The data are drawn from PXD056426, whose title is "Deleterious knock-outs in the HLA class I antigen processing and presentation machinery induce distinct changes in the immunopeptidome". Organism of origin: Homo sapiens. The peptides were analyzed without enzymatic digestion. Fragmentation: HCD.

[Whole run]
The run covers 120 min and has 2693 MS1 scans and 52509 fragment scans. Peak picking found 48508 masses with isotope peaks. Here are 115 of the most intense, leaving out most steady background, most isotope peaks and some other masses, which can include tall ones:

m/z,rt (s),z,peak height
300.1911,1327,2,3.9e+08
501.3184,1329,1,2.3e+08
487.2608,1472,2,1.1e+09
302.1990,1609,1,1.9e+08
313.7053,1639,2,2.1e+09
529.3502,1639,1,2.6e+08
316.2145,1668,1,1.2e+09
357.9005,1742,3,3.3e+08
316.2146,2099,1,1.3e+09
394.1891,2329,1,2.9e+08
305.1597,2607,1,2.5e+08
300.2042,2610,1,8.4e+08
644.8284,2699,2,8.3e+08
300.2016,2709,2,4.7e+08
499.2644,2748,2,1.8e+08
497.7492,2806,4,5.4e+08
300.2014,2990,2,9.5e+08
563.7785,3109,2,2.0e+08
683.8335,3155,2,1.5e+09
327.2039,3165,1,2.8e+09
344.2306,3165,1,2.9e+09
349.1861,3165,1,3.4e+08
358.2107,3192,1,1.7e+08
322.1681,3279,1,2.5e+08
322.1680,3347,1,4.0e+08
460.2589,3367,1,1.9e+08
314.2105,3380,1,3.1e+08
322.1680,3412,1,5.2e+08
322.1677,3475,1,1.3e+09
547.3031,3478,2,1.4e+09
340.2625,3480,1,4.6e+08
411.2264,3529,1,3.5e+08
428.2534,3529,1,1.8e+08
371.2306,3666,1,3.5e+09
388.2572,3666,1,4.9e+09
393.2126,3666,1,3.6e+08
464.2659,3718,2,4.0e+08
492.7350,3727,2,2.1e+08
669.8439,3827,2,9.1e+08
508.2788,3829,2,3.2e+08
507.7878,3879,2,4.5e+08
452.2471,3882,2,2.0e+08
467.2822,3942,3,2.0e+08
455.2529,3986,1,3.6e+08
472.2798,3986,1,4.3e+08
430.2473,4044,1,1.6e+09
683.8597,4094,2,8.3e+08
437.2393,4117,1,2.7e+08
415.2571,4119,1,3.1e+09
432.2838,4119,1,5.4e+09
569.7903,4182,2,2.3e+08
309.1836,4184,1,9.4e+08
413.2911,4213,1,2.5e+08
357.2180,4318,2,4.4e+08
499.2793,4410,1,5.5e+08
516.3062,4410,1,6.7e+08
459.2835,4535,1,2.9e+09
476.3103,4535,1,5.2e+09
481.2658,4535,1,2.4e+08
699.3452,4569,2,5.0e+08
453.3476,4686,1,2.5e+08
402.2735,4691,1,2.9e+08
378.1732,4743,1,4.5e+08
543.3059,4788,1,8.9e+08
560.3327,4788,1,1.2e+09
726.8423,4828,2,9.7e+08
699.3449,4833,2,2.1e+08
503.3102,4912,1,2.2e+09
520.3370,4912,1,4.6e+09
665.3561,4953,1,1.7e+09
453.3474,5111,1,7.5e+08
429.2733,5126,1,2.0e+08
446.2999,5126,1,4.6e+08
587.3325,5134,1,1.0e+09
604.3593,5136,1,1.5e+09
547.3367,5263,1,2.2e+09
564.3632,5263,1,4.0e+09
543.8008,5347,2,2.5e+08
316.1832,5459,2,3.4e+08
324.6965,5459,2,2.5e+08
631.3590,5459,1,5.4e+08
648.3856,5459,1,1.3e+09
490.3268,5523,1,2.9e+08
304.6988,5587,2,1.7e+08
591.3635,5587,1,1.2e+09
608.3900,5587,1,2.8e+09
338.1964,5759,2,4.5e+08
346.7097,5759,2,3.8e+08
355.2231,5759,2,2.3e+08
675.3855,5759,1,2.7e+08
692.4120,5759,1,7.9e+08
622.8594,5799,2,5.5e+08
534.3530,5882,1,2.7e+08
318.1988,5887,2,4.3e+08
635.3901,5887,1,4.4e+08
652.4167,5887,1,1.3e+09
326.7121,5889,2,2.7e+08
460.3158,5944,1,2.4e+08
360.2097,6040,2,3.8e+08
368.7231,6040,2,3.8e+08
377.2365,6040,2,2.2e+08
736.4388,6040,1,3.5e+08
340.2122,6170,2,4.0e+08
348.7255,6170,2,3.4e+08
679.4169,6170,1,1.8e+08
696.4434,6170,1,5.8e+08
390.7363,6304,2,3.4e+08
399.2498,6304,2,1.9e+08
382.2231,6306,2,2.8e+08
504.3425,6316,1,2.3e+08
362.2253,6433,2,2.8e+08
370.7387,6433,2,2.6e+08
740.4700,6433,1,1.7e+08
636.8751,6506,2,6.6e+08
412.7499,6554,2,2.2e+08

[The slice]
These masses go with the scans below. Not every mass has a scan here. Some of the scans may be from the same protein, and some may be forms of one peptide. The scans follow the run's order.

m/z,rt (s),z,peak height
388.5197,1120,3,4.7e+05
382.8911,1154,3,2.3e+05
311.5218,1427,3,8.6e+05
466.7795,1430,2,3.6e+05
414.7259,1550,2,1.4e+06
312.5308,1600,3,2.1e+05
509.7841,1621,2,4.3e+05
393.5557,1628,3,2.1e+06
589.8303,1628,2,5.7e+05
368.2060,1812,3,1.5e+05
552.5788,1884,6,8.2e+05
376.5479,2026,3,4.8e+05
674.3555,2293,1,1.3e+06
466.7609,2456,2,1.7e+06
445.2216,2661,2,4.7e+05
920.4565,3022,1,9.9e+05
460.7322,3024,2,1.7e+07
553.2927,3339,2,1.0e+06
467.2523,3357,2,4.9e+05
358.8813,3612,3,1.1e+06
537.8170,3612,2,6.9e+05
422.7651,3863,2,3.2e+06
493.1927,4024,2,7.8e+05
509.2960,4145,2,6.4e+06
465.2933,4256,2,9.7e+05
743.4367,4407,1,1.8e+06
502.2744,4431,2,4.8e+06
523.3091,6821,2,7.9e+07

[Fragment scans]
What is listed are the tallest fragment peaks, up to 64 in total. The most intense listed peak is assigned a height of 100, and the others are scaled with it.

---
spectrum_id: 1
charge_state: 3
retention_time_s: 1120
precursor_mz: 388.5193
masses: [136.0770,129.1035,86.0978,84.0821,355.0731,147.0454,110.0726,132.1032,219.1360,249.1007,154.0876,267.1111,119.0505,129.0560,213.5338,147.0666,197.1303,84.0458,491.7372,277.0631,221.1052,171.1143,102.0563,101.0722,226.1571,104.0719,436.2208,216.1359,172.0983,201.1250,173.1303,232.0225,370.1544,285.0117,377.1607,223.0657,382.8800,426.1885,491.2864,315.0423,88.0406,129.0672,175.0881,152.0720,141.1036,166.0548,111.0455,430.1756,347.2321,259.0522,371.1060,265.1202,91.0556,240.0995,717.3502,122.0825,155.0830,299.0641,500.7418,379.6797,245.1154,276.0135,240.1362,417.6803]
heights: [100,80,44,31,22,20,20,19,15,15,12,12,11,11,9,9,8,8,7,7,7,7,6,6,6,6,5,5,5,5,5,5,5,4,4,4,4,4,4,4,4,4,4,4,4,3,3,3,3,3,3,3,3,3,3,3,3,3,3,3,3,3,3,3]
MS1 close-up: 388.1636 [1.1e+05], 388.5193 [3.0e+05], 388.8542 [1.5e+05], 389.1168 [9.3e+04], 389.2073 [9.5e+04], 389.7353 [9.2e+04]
What it could be: {"YEHQDGSKSL": "99%"}
Ion assignments:
* 136.0770 = imm(Y)
* 86.0978 = imm(L/I)
* 84.0821 = imm(K-NH3)
* 110.0726 = imm(H)
* 132.1032 = y1+
* 219.1360 = y2+
* 84.0458 = imm(E-H2O)
* 491.7372 = y9-H2O++
* 102.0563 = imm(E)
* 101.0722 = imm(Q)
* 436.2208 = y8++
* 201.1250 = y2-H2O+
* 491.2864 = y5+
* 88.0406 = imm(D)
* 430.1756 = b3+
* 347.2321 = y3+
* 265.1202 = a2+
* 717.3502 = y7-NH3+
* 500.7418 = y9++

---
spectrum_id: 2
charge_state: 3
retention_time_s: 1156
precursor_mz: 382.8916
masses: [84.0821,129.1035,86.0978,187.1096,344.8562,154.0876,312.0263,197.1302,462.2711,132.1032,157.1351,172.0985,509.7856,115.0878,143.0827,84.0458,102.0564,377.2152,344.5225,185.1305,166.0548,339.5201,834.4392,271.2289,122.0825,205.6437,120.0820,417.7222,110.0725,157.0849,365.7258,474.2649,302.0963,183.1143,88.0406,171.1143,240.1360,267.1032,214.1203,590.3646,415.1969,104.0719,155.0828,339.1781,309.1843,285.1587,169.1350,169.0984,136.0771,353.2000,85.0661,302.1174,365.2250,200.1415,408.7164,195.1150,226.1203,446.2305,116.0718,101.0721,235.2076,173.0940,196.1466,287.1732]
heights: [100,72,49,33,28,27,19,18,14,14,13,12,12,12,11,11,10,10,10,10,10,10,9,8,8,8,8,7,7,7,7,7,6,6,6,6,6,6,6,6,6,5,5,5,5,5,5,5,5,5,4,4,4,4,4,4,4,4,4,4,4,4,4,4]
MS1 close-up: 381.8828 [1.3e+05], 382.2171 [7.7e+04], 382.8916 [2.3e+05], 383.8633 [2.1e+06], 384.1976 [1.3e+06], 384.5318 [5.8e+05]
What it could be: {"KAIEDKSRSL": "99%"}
Ion assignments:
* 84.0821 = imm(K-NH3)
* 86.0978 = imm(L/I)
* 462.2711 = y4+
* 132.1032 = y1+
* 509.7856 = y9++
* 84.0458 = imm(E-H2O)
* 102.0564 = imm(E)
* 377.2152 = prec-NH3+++
* 834.4392 = y7+
* 417.7222 = y7++
* 474.2649 = y8++
* 183.1143 = b2-NH3+
* 88.0406 = imm(D)
* 590.3646 = y5+
* 353.2000 = y6++
* 200.1415 = b2+
* 408.7164 = y7-H2O++
* 287.1732 = y5-NH3++

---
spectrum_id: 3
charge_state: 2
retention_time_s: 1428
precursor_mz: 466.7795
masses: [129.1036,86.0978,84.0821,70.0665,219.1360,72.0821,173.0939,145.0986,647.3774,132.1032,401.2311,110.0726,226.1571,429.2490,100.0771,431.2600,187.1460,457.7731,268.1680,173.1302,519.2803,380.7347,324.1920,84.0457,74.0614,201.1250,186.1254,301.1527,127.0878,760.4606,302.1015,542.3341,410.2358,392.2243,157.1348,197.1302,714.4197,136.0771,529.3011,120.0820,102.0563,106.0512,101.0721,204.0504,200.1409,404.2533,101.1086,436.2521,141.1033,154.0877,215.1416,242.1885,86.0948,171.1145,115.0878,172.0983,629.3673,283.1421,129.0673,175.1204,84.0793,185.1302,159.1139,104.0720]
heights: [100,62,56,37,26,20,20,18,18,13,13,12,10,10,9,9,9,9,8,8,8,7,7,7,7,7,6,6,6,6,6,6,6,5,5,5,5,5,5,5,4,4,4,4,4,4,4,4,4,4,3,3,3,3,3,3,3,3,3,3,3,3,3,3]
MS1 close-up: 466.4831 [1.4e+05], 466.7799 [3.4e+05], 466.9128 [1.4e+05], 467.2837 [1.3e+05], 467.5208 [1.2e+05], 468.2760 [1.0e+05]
What it could be: {"ATIKDGKSL": "99%"}
Ion assignments:
* 86.0978 = imm(L/I)
* 84.0821 = imm(K-NH3)
* 219.1360 = y2+
* 173.0939 = b2+
* 145.0986 = a2+
* 647.3774 = y6+
* 132.1032 = y1+
* 401.2311 = b8++
* 429.2490 = KDGK internal
* 431.2600 = y8++
* 457.7731 = prec-H2O++
* 268.1680 = b3-H2O+
* 519.2803 = y5+
* 380.7347 = y7++
* 324.1920 = y6++
* 74.0614 = imm(T)
* 201.1250 = y2-H2O+
* 301.1527 = KDG internal
* 760.4606 = y7+
* 392.2243 = b8-H2O++
* 714.4197 = b7+
* 529.3011 = b5+
* 404.2533 = y4+
* 101.1086 = imm(K)
* 629.3673 = y6-H2O+

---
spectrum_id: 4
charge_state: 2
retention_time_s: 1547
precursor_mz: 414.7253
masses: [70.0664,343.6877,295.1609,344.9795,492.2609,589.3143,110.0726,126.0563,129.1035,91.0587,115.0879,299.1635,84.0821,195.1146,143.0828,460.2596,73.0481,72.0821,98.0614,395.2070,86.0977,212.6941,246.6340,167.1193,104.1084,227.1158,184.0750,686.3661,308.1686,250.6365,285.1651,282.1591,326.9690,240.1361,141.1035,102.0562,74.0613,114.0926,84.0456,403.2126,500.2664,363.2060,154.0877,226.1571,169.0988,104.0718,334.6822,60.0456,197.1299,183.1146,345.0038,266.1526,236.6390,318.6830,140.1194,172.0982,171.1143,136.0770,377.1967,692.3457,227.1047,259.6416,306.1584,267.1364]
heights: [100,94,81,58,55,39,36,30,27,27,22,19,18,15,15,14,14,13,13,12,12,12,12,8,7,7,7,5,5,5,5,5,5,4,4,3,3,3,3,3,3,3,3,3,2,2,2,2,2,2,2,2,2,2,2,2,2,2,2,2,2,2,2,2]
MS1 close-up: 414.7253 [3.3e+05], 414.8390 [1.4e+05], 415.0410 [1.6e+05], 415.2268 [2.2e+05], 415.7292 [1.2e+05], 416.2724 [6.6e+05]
What it could be: {"AAPPPPAHA": "98%"}
Ion assignments:
* 70.0664 = imm(P)
* 343.6877 = y7++
* 295.1609 = y6++
* 492.2609 = y5+
* 589.3143 = y6+
* 110.0726 = imm(H)
* 115.0879 = a2+
* 195.1146 = PP internal
* 143.0828 = b2+
* 460.2596 = PPPPA internal
* 395.2070 = y4+
* 246.6340 = y5++
* 167.1193 = PP-CO internal
* 227.1158 = y2+
* 686.3661 = y7+
* 240.1361 = b3+
* 141.1035 = AP-CO internal
* 403.2126 = PPAH internal
* 500.2664 = PPPAH internal
* 363.2060 = APPP internal
* 169.0988 = AP internal
* 266.1526 = APP internal
* 377.1967 = y4-H2O+
* 306.1584 = PAH internal

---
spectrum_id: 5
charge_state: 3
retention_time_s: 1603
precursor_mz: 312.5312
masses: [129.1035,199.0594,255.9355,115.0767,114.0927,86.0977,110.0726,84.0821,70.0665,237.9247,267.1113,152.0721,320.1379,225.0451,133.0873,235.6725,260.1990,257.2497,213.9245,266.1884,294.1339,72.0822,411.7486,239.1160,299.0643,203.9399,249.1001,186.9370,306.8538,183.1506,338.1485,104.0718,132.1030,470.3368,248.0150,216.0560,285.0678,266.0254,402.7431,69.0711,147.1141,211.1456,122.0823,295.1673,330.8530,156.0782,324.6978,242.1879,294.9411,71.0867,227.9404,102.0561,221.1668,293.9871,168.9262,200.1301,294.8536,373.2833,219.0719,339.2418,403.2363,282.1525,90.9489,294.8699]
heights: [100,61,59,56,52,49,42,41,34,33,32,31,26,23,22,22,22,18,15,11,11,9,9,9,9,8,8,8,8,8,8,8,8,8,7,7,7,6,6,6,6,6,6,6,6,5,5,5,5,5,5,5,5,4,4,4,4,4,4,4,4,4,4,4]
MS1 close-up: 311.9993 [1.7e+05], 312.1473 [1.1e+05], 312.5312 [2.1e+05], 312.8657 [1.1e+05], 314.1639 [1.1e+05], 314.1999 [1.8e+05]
What it could be: {"HEAKPLKL": "95%"}
Ion assignments:
* 114.0927 = y1-H2O+
* 86.0977 = imm(L/I)
* 110.0726 = imm(H)
* 84.0821 = imm(K-NH3)
* 70.0665 = imm(P)
* 267.1113 = b2+
* 320.1379 = b3-H2O+
* 235.6725 = y4++
* 260.1990 = y2+
* 239.1160 = a2+
* 249.1001 = b2-H2O+
* 306.8538 = prec-NH3+++
* 338.1485 = b3+
* 132.1030 = y1+
* 470.3368 = y4+
* 402.7431 = b7++
* 242.1879 = y2-H2O+
* 102.0561 = imm(E)
* 373.2833 = y3+
* 339.2418 = KPL internal
* 282.1525 = b5++

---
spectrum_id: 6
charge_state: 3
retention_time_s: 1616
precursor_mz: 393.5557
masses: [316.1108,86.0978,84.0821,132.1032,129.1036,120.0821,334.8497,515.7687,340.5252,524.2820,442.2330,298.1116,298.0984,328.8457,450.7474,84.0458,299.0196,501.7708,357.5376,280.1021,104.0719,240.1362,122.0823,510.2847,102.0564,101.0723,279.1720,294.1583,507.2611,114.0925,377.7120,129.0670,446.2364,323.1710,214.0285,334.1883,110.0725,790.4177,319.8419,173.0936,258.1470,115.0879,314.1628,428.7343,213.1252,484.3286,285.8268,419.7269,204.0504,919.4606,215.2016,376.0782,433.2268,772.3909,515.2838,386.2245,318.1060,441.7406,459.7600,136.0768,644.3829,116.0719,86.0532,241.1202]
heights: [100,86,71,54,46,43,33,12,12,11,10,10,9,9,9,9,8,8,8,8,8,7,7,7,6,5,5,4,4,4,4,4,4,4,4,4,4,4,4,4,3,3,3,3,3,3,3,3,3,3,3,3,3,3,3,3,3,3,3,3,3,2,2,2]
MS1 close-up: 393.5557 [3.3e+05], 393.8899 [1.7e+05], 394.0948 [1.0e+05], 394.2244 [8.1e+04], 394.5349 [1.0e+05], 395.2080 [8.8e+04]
What it could be: {"KEKEKQEFL": "99%"}
Ion assignments:
* 86.0978 = imm(L/I)
* 84.0821 = imm(K-NH3)
* 132.1032 = y1+
* 120.0821 = imm(F)
* 515.7687 = b8-NH3++
* 524.2820 = b8++
* 442.2330 = b7-NH3++
* 450.7474 = b7++
* 84.0458 = imm(E-H2O)
* 240.1362 = b2-H2O+
* 102.0564 = imm(E)
* 101.0723 = imm(Q)
* 279.1720 = y2+
* 114.0925 = y1-H2O+
* 377.7120 = b6-NH3++
* 258.1470 = b2+
* 515.2838 = b4+
* 386.2245 = b6++
* 441.7406 = b7-H2O++
* 241.1202 = b2-NH3+

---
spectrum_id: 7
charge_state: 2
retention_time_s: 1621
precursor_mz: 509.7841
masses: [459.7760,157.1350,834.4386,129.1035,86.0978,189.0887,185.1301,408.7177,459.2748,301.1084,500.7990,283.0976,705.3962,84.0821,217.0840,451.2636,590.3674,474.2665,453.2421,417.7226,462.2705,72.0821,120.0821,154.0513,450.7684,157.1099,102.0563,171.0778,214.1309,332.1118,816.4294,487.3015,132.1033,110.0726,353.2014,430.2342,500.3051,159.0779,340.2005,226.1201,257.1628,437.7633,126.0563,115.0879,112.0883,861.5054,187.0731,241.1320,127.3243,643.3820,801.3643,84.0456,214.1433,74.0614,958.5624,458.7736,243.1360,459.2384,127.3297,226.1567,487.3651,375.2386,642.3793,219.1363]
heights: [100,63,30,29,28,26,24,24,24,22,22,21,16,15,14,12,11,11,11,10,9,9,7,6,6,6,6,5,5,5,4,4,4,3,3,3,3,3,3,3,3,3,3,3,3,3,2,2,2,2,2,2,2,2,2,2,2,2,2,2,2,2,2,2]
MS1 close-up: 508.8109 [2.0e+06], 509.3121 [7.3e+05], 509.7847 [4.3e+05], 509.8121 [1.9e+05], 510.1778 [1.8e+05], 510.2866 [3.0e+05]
Relative to scan 2, the neutral mass is about 128.10 Da lighter. The peaks in common include scan 2's y1+, y4+, y5+, y6++, y7+, y7++ and y8++.
What it could be: {"AIEDKSRSL": "99%"}
Ion assignments:
* 157.1350 = a2+
* 834.4386 = y7+
* 86.0978 = imm(L/I)
* 185.1301 = b2+
* 408.7177 = y7-H2O++
* 459.2748 = KSRS internal
* 705.3962 = y6+
* 84.0821 = imm(K-NH3)
* 590.3674 = y5+
* 474.2665 = y8++
* 417.7226 = y7++
* 462.2705 = y4+
* 102.0563 = imm(E)
* 816.4294 = y7-H2O+
* 132.1033 = y1+
* 353.2014 = y6++
* 112.0883 = imm(R-NH3)
* 84.0456 = imm(E-H2O)
* 375.2386 = y3+
* 219.1363 = y2+

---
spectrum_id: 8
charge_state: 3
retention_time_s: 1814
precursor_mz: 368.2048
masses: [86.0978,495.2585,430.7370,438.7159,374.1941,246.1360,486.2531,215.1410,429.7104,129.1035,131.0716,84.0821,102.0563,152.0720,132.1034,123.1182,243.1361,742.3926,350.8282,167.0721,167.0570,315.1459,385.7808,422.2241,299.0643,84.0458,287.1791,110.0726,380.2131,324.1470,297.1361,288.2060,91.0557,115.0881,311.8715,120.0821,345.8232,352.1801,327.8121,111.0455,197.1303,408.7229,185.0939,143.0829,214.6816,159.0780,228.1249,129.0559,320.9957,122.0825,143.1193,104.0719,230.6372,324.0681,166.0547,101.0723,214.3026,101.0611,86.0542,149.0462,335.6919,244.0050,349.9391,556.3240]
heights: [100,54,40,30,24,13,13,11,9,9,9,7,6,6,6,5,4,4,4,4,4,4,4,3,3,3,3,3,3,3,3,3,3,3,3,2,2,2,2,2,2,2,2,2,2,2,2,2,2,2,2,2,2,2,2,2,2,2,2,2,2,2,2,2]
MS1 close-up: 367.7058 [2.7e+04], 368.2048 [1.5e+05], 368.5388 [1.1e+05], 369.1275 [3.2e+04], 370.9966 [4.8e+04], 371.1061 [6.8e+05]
What it could be: {"IETGERERL": "95%", "IETGEERRL": "5%"}
More than one peptide fits the precursor and some of the fragments.
Ion assignments (top candidate):
* 86.0978 = imm(L/I)
* 495.2585 = y8++
* 430.7370 = y7++
* 486.2531 = b8++
* 215.1410 = a2+
* 102.0563 = imm(E)
* 132.1034 = y1+
* 243.1361 = b2+
* 742.3926 = y6-NH3+
* 422.2241 = y7-NH3++
* 84.0458 = imm(E-H2O)
* 287.1791 = y4++
* 380.2131 = y6++
* 288.2060 = y2+
* 159.0780 = TG internal
* 556.3240 = y4-NH3+

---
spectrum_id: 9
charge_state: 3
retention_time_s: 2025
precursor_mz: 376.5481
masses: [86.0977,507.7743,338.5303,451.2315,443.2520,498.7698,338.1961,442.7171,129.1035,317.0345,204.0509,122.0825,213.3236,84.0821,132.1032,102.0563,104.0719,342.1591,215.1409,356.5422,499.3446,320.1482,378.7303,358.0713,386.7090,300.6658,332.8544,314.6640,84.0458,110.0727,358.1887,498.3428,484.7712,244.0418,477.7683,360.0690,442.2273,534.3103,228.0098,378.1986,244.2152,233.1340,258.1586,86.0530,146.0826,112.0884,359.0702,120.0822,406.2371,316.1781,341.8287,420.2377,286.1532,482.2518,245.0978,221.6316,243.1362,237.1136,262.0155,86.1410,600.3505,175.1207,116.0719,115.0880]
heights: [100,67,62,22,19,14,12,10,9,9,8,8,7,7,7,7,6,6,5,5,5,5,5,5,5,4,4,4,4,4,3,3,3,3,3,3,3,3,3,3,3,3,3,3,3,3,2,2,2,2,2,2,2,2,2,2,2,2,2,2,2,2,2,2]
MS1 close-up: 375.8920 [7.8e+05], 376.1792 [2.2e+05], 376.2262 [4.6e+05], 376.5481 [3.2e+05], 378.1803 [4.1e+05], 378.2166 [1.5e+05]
What it could be: {"IEERTRPNL": "99%"}
Ion assignments:
* 86.0977 = imm(L/I)
* 507.7743 = y8++
* 443.2520 = y7++
* 498.7698 = b8++
* 132.1032 = y1+
* 102.0563 = imm(E)
* 215.1409 = a2+
* 378.7303 = y6++
* 84.0458 = imm(E-H2O)
* 258.1586 = RT internal
* 112.0884 = imm(R-NH3)
* 286.1532 = ER internal
* 243.1362 = b2+
* 600.3505 = y5+

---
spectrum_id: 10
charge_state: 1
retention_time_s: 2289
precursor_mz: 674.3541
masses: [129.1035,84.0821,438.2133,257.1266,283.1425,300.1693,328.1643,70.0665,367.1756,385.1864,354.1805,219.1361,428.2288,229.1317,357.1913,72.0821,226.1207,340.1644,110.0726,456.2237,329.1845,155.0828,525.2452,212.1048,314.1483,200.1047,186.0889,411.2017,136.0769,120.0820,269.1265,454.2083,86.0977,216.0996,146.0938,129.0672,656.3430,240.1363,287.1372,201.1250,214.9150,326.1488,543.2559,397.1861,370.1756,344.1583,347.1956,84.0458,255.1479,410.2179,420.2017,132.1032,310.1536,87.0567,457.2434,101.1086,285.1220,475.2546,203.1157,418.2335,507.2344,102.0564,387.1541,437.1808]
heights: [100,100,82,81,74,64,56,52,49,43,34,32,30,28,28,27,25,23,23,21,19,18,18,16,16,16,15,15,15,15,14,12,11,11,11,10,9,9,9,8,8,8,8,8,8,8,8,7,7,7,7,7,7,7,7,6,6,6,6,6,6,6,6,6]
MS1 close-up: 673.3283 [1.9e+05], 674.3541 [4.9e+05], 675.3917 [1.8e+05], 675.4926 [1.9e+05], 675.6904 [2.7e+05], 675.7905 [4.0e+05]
What it could be: {"AGAGAGASL": "98%"}
Ion assignments:
* 438.2133 = b7-H2O+
* 257.1266 = b4+
* 300.1693 = a5+
* 328.1643 = b5+
* 367.1756 = b6-H2O+
* 385.1864 = b6+
* 219.1361 = y2+
* 428.2288 = a7+
* 229.1317 = a4+
* 357.1913 = a6+
* 456.2237 = b7+
* 329.1845 = y4-H2O+
* 525.2452 = b8-H2O+
* 200.1047 = b3+
* 186.0889 = GAG internal
* 86.0977 = imm(L/I)
* 216.0996 = GAS internal
* 129.0672 = b2+
* 656.3430 = prec-H2O+
* 287.1372 = AGAS internal
* 201.1250 = y2-H2O+
* 543.2559 = b8+
* 347.1956 = y4+
* 132.1032 = y1+
* 310.1536 = b5-H2O+
* 457.2434 = y6-H2O+
* 475.2546 = y6+
* 418.2335 = y5+

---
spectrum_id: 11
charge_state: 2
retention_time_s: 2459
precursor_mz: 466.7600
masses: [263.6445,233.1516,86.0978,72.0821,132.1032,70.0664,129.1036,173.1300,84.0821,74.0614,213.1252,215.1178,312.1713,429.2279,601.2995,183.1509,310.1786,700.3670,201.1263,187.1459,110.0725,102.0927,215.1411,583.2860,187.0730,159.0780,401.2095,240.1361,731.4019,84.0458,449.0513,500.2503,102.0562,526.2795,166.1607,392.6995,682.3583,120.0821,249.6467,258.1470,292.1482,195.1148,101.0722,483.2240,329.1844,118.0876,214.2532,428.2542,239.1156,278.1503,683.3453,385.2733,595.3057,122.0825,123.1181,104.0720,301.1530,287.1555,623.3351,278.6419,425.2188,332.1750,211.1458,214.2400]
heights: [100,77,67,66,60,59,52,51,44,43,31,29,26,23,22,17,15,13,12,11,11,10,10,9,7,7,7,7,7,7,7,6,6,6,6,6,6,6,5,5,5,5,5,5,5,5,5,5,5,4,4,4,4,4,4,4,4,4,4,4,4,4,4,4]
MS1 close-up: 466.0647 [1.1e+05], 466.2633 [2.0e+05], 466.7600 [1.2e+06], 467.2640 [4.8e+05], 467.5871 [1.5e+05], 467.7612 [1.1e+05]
What it could be: {"KEAGNTVTL": "99%"}
Ion assignments:
* 233.1516 = y2+
* 86.0978 = imm(L/I)
* 72.0821 = imm(V)
* 132.1032 = y1+
* 84.0821 = imm(K-NH3)
* 74.0614 = imm(T)
* 601.2995 = b6+
* 700.3670 = b7+
* 215.1411 = y2-H2O+
* 583.2860 = b6-H2O+
* 401.2095 = b8++
* 240.1361 = b2-H2O+
* 84.0458 = imm(E-H2O)
* 500.2503 = b5+
* 102.0562 = imm(E)
* 392.6995 = b8-NH3++
* 682.3583 = b7-H2O+
* 258.1470 = b2+
* 292.1482 = b6-H2O++
* 483.2240 = b5-NH3+
* 329.1844 = b3+
* 683.3453 = b7-NH3+
* 301.1530 = b6++

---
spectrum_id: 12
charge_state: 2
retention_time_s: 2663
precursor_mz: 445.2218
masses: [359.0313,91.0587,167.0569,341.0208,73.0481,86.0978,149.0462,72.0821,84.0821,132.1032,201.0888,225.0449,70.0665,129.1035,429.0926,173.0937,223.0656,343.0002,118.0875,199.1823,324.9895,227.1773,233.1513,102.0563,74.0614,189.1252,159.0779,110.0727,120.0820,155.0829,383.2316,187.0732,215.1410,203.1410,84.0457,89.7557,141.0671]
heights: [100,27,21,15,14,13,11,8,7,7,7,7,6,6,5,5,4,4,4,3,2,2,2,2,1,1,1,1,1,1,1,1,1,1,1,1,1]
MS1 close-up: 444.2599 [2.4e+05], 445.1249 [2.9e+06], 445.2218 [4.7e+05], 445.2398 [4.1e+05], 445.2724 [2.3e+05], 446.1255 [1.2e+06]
What it could be: {"AESSNPATL": "90%"}
Ion assignments:
* 86.0978 = imm(L/I)
* 132.1032 = y1+
* 201.0888 = b2+
* 70.0665 = imm(P)
* 173.0937 = a2+
* 233.1513 = y2+
* 102.0563 = imm(E)
* 74.0614 = imm(T)
* 383.2316 = y4-H2O+
* 215.1410 = y2-H2O+
* 84.0457 = imm(E-H2O)

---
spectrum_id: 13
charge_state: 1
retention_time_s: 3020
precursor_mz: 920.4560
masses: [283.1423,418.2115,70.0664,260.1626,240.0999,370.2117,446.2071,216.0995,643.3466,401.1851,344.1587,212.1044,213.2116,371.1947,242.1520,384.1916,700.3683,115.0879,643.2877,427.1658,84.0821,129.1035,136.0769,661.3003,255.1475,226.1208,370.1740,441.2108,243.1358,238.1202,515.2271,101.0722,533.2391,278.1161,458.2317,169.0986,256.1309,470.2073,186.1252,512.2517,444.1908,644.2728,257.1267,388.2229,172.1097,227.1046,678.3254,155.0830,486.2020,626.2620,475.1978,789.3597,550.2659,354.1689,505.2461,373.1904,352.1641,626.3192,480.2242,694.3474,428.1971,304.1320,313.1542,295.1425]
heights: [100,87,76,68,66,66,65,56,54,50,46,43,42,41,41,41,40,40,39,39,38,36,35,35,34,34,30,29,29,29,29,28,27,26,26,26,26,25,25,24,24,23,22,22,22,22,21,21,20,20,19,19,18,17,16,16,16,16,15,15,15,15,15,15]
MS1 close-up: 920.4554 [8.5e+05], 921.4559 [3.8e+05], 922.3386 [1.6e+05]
What it could be: {"YGGPASQQL": "99%"}
Ion assignments:
* 283.1423 = GGPA internal
* 418.2115 = a5+
* 70.0664 = imm(P)
* 260.1626 = y2+
* 370.2117 = y3-H2O+
* 446.2071 = b5+
* 643.3466 = y6+
* 344.1587 = SQQ internal
* 212.1044 = GGP internal
* 242.1520 = y2-H2O+
* 384.1916 = PASQ internal
* 700.3683 = y7+
* 643.2877 = b7-H2O+
* 136.0769 = imm(Y)
* 661.3003 = b7+
* 226.1208 = GPA internal
* 238.1202 = PAS-H2O internal
* 515.2271 = b6-H2O+
* 101.0722 = imm(Q)
* 533.2391 = b6+
* 278.1161 = b3+
* 458.2317 = y4-NH3+
* 256.1309 = PAS internal
* 512.2517 = PASQQ internal
* 644.2728 = b7-NH3+
* 388.2229 = y3+
* 789.3597 = b8+
* 505.2461 = a6+
* 626.3192 = y6-NH3+
* 428.1971 = b5-H2O+
* 313.1542 = GPAS internal

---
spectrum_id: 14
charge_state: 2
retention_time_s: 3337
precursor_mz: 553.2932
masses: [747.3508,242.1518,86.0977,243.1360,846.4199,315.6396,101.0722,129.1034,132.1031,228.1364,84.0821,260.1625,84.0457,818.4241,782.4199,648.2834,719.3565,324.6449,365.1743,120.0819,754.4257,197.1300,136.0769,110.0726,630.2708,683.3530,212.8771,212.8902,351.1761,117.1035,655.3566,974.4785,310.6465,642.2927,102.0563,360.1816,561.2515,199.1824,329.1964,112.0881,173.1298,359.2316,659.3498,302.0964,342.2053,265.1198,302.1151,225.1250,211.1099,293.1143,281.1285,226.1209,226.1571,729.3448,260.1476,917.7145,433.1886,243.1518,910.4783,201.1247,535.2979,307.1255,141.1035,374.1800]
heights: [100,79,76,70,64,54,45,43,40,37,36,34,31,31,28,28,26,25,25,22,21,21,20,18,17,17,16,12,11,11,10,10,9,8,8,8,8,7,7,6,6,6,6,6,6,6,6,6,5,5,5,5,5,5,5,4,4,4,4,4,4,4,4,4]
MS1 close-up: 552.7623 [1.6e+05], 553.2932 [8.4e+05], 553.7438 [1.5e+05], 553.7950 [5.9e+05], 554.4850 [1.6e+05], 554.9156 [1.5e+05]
What it could be: {"REM[+15.9949]QSVVQL": "99%"}
Ion assignments:
* 747.3508 = b6+
* 242.1518 = y2-H2O+
* 86.0977 = imm(L/I)
* 243.1360 = y2-NH3+
* 846.4199 = b7+
* 315.6396 = b5-H2O++
* 101.0722 = imm(Q)
* 132.1031 = y1+
* 228.1364 = VQ internal
* 260.1625 = y2+
* 84.0457 = imm(E-H2O)
* 818.4241 = a7+
* 782.4199 = b7-CH4SO+
* 648.2834 = b5+
* 719.3565 = a6+
* 324.6449 = b5++
* 365.1743 = b6-H2O++
* 630.2708 = b5-H2O+
* 683.3530 = b6-CH4SO+
* 974.4785 = b8+
* 102.0563 = imm(E)
* 561.2515 = b4+
* 112.0881 = imm(R-NH3)
* 359.2316 = y3+
* 342.2053 = y3-NH3+
* 281.1285 = b4++
* 729.3448 = b6-H2O+
* 433.1886 = b3+
* 243.1518 = y2-H2O+ iso1
* 910.4783 = b8-CH4SO+
* 374.1800 = b6++

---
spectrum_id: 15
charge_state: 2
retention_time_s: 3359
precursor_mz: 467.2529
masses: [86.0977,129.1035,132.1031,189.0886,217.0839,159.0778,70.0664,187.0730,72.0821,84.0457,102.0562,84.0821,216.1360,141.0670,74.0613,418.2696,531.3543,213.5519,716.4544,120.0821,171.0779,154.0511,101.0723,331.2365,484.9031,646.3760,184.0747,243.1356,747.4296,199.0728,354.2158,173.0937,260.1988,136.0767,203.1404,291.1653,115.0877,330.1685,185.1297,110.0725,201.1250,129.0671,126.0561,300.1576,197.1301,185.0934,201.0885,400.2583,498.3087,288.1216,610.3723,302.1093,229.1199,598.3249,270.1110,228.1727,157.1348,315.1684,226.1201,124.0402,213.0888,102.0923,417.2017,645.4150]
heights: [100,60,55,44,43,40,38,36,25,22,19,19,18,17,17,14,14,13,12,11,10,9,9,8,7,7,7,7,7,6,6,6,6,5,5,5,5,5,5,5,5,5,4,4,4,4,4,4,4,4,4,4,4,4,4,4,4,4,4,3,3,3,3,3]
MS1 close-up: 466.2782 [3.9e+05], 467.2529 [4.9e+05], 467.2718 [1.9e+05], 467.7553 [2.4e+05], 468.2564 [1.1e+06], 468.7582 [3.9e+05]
What it could be: {"GETDLSKAL": "99%"}
Ion assignments:
* 86.0977 = imm(L/I)
* 132.1031 = y1+
* 159.0778 = a2+
* 187.0730 = b2+
* 84.0457 = imm(E-H2O)
* 102.0562 = imm(E)
* 84.0821 = imm(K-NH3)
* 74.0613 = imm(T)
* 418.2696 = y4+
* 531.3543 = y5+
* 331.2365 = y3+
* 646.3760 = y6+
* 747.4296 = y7+
* 203.1404 = y2+
* 330.1685 = TDL internal
* 185.1297 = y2-H2O+
* 201.1250 = y4-NH3++
* 400.2583 = y4-H2O+
* 288.1216 = b3+
* 270.1110 = b3-H2O+
* 417.2017 = TDLS internal

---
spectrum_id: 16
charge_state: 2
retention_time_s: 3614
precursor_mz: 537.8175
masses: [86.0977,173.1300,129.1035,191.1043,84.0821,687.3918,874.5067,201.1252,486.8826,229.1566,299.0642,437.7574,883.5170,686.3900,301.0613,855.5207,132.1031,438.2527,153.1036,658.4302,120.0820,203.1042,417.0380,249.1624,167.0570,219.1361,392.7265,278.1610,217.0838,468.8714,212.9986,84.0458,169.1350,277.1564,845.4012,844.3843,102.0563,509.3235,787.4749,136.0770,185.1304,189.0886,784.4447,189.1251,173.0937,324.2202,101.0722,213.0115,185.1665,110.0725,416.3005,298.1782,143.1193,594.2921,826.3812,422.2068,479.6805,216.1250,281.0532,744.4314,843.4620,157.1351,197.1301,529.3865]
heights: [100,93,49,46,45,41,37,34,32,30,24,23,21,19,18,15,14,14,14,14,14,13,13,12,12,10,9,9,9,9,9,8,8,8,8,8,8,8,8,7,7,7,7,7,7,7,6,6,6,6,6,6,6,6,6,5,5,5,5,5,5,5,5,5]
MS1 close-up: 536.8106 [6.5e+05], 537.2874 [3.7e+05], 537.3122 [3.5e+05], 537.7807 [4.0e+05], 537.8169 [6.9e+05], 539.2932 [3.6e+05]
What it could be: {"SLSEEIKRL": "99%"}
Ion assignments:
* 86.0977 = imm(L/I)
* 173.1300 = a2+
* 84.0821 = imm(K-NH3)
* 874.5067 = y7+
* 201.1252 = b2+
* 437.7574 = y7++
* 132.1031 = y1+
* 438.2527 = y7++ iso1
* 658.4302 = y5+
* 84.0458 = imm(E-H2O)
* 102.0563 = imm(E)
* 787.4749 = y6+
* 416.3005 = y3+
* 529.3865 = y4+

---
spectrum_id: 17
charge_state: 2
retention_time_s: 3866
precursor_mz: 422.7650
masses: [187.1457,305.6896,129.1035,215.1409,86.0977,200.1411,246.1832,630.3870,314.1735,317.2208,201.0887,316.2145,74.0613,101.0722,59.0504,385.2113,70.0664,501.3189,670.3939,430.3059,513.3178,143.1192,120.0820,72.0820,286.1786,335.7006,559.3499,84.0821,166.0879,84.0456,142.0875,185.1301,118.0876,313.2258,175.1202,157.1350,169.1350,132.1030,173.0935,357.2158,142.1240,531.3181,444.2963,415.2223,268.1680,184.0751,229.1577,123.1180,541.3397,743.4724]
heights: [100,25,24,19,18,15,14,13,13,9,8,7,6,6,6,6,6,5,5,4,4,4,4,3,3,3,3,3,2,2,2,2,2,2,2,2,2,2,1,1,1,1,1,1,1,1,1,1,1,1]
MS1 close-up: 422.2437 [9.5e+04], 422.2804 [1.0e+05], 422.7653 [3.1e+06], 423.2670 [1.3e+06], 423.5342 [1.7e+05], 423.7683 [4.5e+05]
What it could be: {"TLAEIAKV": "99%"}
Ion assignments:
* 187.1457 = a2+
* 215.1409 = b2+
* 86.0977 = imm(L/I)
* 200.1411 = AK internal
* 246.1832 = y2+
* 630.3870 = y6+
* 314.1735 = LAE internal
* 317.2208 = y3+
* 201.0887 = AE internal
* 74.0613 = a1+
* 385.2113 = AEIA internal
* 430.3059 = y4+
* 72.0820 = imm(V)
* 286.1786 = b3+
* 559.3499 = y5+
* 84.0821 = imm(K-NH3)
* 84.0456 = imm(E-H2O)
* 185.1301 = LA internal
* 118.0876 = y1+
* 313.2258 = IAK internal
* 157.1350 = LA-CO internal
* 173.0935 = AE-CO internal
* 415.2223 = b4+
* 268.1680 = b3-H2O+
* 229.1577 = y2-NH3+
* 541.3397 = y5-H2O+
* 743.4724 = y7+

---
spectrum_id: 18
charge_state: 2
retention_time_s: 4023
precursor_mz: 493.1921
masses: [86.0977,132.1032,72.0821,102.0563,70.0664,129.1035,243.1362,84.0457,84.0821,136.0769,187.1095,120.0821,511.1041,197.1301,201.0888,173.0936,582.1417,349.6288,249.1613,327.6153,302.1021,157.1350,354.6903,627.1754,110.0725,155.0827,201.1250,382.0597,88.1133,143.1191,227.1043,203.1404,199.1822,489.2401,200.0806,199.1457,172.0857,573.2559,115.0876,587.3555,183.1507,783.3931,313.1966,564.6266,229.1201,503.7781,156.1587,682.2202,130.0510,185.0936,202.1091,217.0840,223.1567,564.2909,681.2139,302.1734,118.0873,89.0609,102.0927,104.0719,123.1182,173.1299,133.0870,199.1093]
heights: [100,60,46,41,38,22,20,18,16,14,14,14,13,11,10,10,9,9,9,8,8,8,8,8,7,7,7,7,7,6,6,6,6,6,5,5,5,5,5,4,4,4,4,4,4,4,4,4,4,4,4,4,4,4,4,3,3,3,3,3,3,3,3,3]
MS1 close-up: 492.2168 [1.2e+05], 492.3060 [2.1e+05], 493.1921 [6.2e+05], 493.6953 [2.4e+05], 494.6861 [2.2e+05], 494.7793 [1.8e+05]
What it could be: no confident match

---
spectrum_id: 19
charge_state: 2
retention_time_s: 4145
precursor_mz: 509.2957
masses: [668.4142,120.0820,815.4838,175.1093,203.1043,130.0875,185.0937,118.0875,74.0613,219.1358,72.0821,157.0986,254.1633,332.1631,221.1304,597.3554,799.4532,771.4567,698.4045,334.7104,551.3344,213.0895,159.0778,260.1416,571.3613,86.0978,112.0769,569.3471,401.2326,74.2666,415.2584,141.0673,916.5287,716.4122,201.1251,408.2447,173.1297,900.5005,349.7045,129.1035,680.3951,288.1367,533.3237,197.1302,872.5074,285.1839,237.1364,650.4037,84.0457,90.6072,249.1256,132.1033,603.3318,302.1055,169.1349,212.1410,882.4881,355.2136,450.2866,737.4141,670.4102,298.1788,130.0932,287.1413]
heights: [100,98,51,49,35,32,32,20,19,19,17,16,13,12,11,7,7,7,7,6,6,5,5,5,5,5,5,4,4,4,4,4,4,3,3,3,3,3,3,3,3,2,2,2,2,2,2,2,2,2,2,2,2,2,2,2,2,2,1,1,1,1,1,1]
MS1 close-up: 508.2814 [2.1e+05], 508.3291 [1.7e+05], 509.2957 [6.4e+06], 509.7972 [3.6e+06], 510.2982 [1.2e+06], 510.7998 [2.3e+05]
What it could be: {"TTFPRPVTV": "99%"}
Ion assignments:
* 668.4142 = y6+
* 120.0820 = imm(F)
* 815.4838 = y7+
* 175.1093 = a2+
* 203.1043 = b2+
* 185.0937 = b2-H2O+
* 118.0875 = y1+
* 74.0613 = a1+
* 219.1358 = y2+
* 72.0821 = imm(V)
* 254.1633 = PR internal
* 332.1631 = b3-H2O+
* 221.1304 = TF-CO internal
* 799.4532 = b7+
* 771.4567 = a7+
* 334.7104 = y6++
* 551.3344 = PRPVT internal
* 571.3613 = y5+
* 401.2326 = FPR internal
* 415.2584 = y4+
* 916.5287 = y8+
* 201.1251 = y2-H2O+
* 408.2447 = y7++
* 900.5005 = b8+
* 197.1302 = PV internal
* 872.5074 = a8+
* 650.4037 = y6-H2O+
* 249.1256 = TF internal
* 603.3318 = b5+
* 169.1349 = PV-CO internal
* 882.4881 = b8-H2O+
* 450.2866 = PRPV internal
* 298.1788 = PVT internal

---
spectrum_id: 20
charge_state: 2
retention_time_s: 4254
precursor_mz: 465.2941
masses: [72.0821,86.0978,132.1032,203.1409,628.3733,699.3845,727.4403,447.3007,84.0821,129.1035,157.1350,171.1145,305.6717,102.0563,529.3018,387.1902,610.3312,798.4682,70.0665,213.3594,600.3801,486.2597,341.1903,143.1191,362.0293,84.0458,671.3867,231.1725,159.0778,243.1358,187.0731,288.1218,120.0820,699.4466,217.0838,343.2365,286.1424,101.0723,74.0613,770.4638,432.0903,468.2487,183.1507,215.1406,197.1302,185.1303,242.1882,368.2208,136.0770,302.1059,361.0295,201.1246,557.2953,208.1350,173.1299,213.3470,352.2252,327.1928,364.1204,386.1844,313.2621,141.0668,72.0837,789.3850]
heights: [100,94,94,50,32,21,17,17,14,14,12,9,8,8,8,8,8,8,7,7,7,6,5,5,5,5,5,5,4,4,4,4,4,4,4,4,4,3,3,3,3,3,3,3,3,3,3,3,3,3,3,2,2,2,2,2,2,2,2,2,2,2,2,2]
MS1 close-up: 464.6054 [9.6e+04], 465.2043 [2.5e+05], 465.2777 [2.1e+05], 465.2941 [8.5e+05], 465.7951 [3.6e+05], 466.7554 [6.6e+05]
What it could be: {"KLTGEVVAL": "99%"}
Ion assignments:
* 72.0821 = imm(V)
* 86.0978 = imm(L/I)
* 132.1032 = y1+
* 203.1409 = y2+
* 628.3733 = b6+
* 727.4403 = b7+
* 84.0821 = imm(K-NH3)
* 171.1145 = VA internal
* 102.0563 = imm(E)
* 529.3018 = b5+
* 387.1902 = TGEV internal
* 600.3801 = a6+
* 143.1191 = VA-CO internal
* 84.0458 = imm(E-H2O)
* 159.0778 = TG internal
* 187.0731 = GE internal
* 288.1218 = TGE internal
* 699.4466 = a7+
* 343.2365 = b3+
* 286.1424 = GEV internal
* 74.0613 = imm(T)
* 215.1406 = LT internal
* 197.1302 = LT-H2O internal
* 185.1303 = y2-H2O+
* 242.1882 = b2+
* 141.0668 = TG-H2O internal

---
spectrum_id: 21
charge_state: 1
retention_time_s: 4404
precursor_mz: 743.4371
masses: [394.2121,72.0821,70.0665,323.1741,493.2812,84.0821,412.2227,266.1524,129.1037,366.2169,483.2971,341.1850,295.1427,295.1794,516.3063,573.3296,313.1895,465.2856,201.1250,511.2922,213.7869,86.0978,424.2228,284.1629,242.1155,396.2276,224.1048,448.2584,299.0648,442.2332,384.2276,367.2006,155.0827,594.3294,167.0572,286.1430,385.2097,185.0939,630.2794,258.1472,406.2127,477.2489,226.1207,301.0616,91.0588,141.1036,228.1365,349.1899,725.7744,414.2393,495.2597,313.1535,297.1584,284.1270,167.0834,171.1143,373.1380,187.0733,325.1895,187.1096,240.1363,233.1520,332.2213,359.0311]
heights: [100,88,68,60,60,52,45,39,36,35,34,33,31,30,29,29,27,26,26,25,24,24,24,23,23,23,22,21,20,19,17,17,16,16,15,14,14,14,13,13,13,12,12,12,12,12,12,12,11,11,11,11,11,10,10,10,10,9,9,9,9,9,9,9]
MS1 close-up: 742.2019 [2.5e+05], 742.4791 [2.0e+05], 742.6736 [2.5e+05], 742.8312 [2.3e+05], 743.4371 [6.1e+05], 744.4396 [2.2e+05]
What it could be: {"VAGPSVTL": "99%"}
Ion assignments:
* 394.2121 = b5-H2O+
* 72.0821 = imm(V)
* 70.0665 = imm(P)
* 493.2812 = b6-H2O+
* 412.2227 = b5+
* 266.1524 = PSV-H2O internal
* 483.2971 = a6+
* 341.1850 = GPSV internal
* 516.3063 = y5+
* 573.3296 = y6+
* 511.2922 = b6+
* 86.0978 = imm(L/I)
* 284.1629 = PSV internal
* 242.1155 = GPS internal
* 224.1048 = GPS-H2O internal
* 384.2276 = a5+
* 594.3294 = b7-H2O+
* 385.2097 = PSVT internal
* 226.1207 = AGP internal
* 228.1365 = b3+
* 313.1535 = AGPS internal
* 171.1143 = b2+
* 325.1895 = b4+
* 233.1520 = y2+
* 332.2213 = y3+

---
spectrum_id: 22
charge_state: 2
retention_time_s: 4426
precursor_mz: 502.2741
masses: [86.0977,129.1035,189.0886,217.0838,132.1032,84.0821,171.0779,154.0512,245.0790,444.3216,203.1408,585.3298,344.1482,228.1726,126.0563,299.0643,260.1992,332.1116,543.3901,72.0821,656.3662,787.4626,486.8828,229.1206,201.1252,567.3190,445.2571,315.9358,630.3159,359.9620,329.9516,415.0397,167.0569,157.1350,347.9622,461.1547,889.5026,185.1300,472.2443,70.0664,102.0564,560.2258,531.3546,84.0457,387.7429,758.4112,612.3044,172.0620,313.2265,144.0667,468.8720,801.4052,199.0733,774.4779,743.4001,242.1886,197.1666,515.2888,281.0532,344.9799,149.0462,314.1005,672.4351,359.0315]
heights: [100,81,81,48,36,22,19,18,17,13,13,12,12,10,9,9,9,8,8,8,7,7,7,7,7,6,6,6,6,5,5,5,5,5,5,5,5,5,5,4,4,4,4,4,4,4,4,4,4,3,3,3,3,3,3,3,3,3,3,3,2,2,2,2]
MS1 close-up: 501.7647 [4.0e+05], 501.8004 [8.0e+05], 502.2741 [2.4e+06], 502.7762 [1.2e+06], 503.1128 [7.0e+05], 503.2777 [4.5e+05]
What it could be: {"SEDEVKLAL": "99%"}
Ion assignments:
* 86.0977 = imm(L/I)
* 189.0886 = a2+
* 217.0838 = b2+
* 132.1032 = y1+
* 84.0821 = imm(K-NH3)
* 245.0790 = ED internal
* 444.3216 = y4+
* 203.1408 = y2+
* 344.1482 = DEV internal
* 228.1726 = VK internal
* 332.1116 = b3+
* 543.3901 = y5+
* 72.0821 = imm(V)
* 787.4626 = y7+
* 229.1206 = EV internal
* 201.1252 = EV-CO internal
* 461.1547 = b4+
* 185.1300 = y2-H2O+
* 472.2443 = DEVK internal
* 102.0564 = imm(E)
* 560.2258 = b5+
* 84.0457 = imm(E-H2O)
* 313.2265 = KLA internal
* 801.4052 = b7+
* 199.0733 = b2-H2O+
* 242.1886 = KL internal
* 314.1005 = b3-H2O+
* 672.4351 = y6+

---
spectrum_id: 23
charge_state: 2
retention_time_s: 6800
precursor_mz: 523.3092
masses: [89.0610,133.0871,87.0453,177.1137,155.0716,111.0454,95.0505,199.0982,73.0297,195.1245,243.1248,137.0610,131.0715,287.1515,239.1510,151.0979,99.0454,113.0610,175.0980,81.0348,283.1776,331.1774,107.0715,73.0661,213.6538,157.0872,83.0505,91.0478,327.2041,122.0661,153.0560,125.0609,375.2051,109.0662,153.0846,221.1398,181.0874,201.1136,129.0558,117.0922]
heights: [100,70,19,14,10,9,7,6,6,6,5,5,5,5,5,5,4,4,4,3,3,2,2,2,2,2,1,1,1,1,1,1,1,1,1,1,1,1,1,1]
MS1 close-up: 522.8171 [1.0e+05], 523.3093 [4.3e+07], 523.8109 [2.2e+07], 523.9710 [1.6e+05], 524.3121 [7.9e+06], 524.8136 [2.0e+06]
What it could be: unidentified

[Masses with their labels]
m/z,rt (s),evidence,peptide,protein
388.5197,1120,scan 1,YEHQDGSKSL,DCLK1
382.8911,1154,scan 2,KAIEDKSRSL,DSP
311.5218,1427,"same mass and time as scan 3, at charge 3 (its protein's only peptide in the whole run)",ATIKDGKSL,IDH3A (rests on one peptide)
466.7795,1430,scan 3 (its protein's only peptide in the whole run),ATIKDGKSL,IDH3A (rests on one peptide)
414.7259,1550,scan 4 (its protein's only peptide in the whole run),AAPPPPAHA,CITED4 (rests on one peptide)
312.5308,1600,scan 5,HEAKPLKL,GORASP2
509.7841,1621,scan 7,AIEDKSRSL,DSP
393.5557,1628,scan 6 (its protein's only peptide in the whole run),KEKEKQEFL,WDR45B (rests on one peptide)
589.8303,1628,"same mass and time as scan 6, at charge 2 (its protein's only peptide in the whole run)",KEKEKQEFL,WDR45B (rests on one peptide)
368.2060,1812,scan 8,IETGERERL,ENY2
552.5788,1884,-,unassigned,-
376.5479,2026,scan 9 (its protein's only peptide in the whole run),IEERTRPNL,UBA3 (rests on one peptide)
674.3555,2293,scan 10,AGAGAGASL,MAF
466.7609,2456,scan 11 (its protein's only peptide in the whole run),KEAGNTVTL,MAGI1 (rests on one peptide)
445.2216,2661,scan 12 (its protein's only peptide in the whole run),AESSNPATL,PKP4 (rests on one peptide)
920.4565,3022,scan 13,YGGPASQQL,HNRNPH1 (or a close relative)
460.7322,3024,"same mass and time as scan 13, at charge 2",YGGPASQQL,HNRNPH1 (or a close relative)
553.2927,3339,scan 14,REM[+15.9949]QSVVQL,ESF1
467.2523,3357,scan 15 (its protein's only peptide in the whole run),GETDLSKAL,IMPA2 (rests on one peptide)
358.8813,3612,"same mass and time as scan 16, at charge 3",SLSEEIKRL,DSP
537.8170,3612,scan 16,SLSEEIKRL,DSP
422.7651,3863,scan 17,TLAEIAKV,NONO
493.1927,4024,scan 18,unassigned,-
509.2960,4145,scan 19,TTFPRPVTV,NONO
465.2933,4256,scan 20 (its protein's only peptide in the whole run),KLTGEVVAL,CDK2 (rests on one peptide)
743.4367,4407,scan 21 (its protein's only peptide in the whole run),VAGPSVTL,SEMA4C (rests on one peptide)
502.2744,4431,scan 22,SEDEVKLAL,HNRNPH1
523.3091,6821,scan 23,"probably an ethoxylated polymer, in a series with steps of C2H4O",-

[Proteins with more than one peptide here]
- Scans 2, 7 and 16: 3 peptides of Desmoplakin (DSP, P15924). These scans cover residues 1404-1412 and 1687-1696 of its 2871 residues.
- Scans 13 and 22: 2 peptides of Heterogeneous nuclear ribonucleoprotein H (HNRNPH1, P31943). These scans cover residues 63-71 and 408-416 of its 449 residues. 1 of the peptides could also come from a close relative.
- Scans 17 and 19: 2 peptides of Non-POU domain-containing octamer-binding protein (NONO, Q15233). These scans cover residues 120-127 and 216-224 of its 471 residues.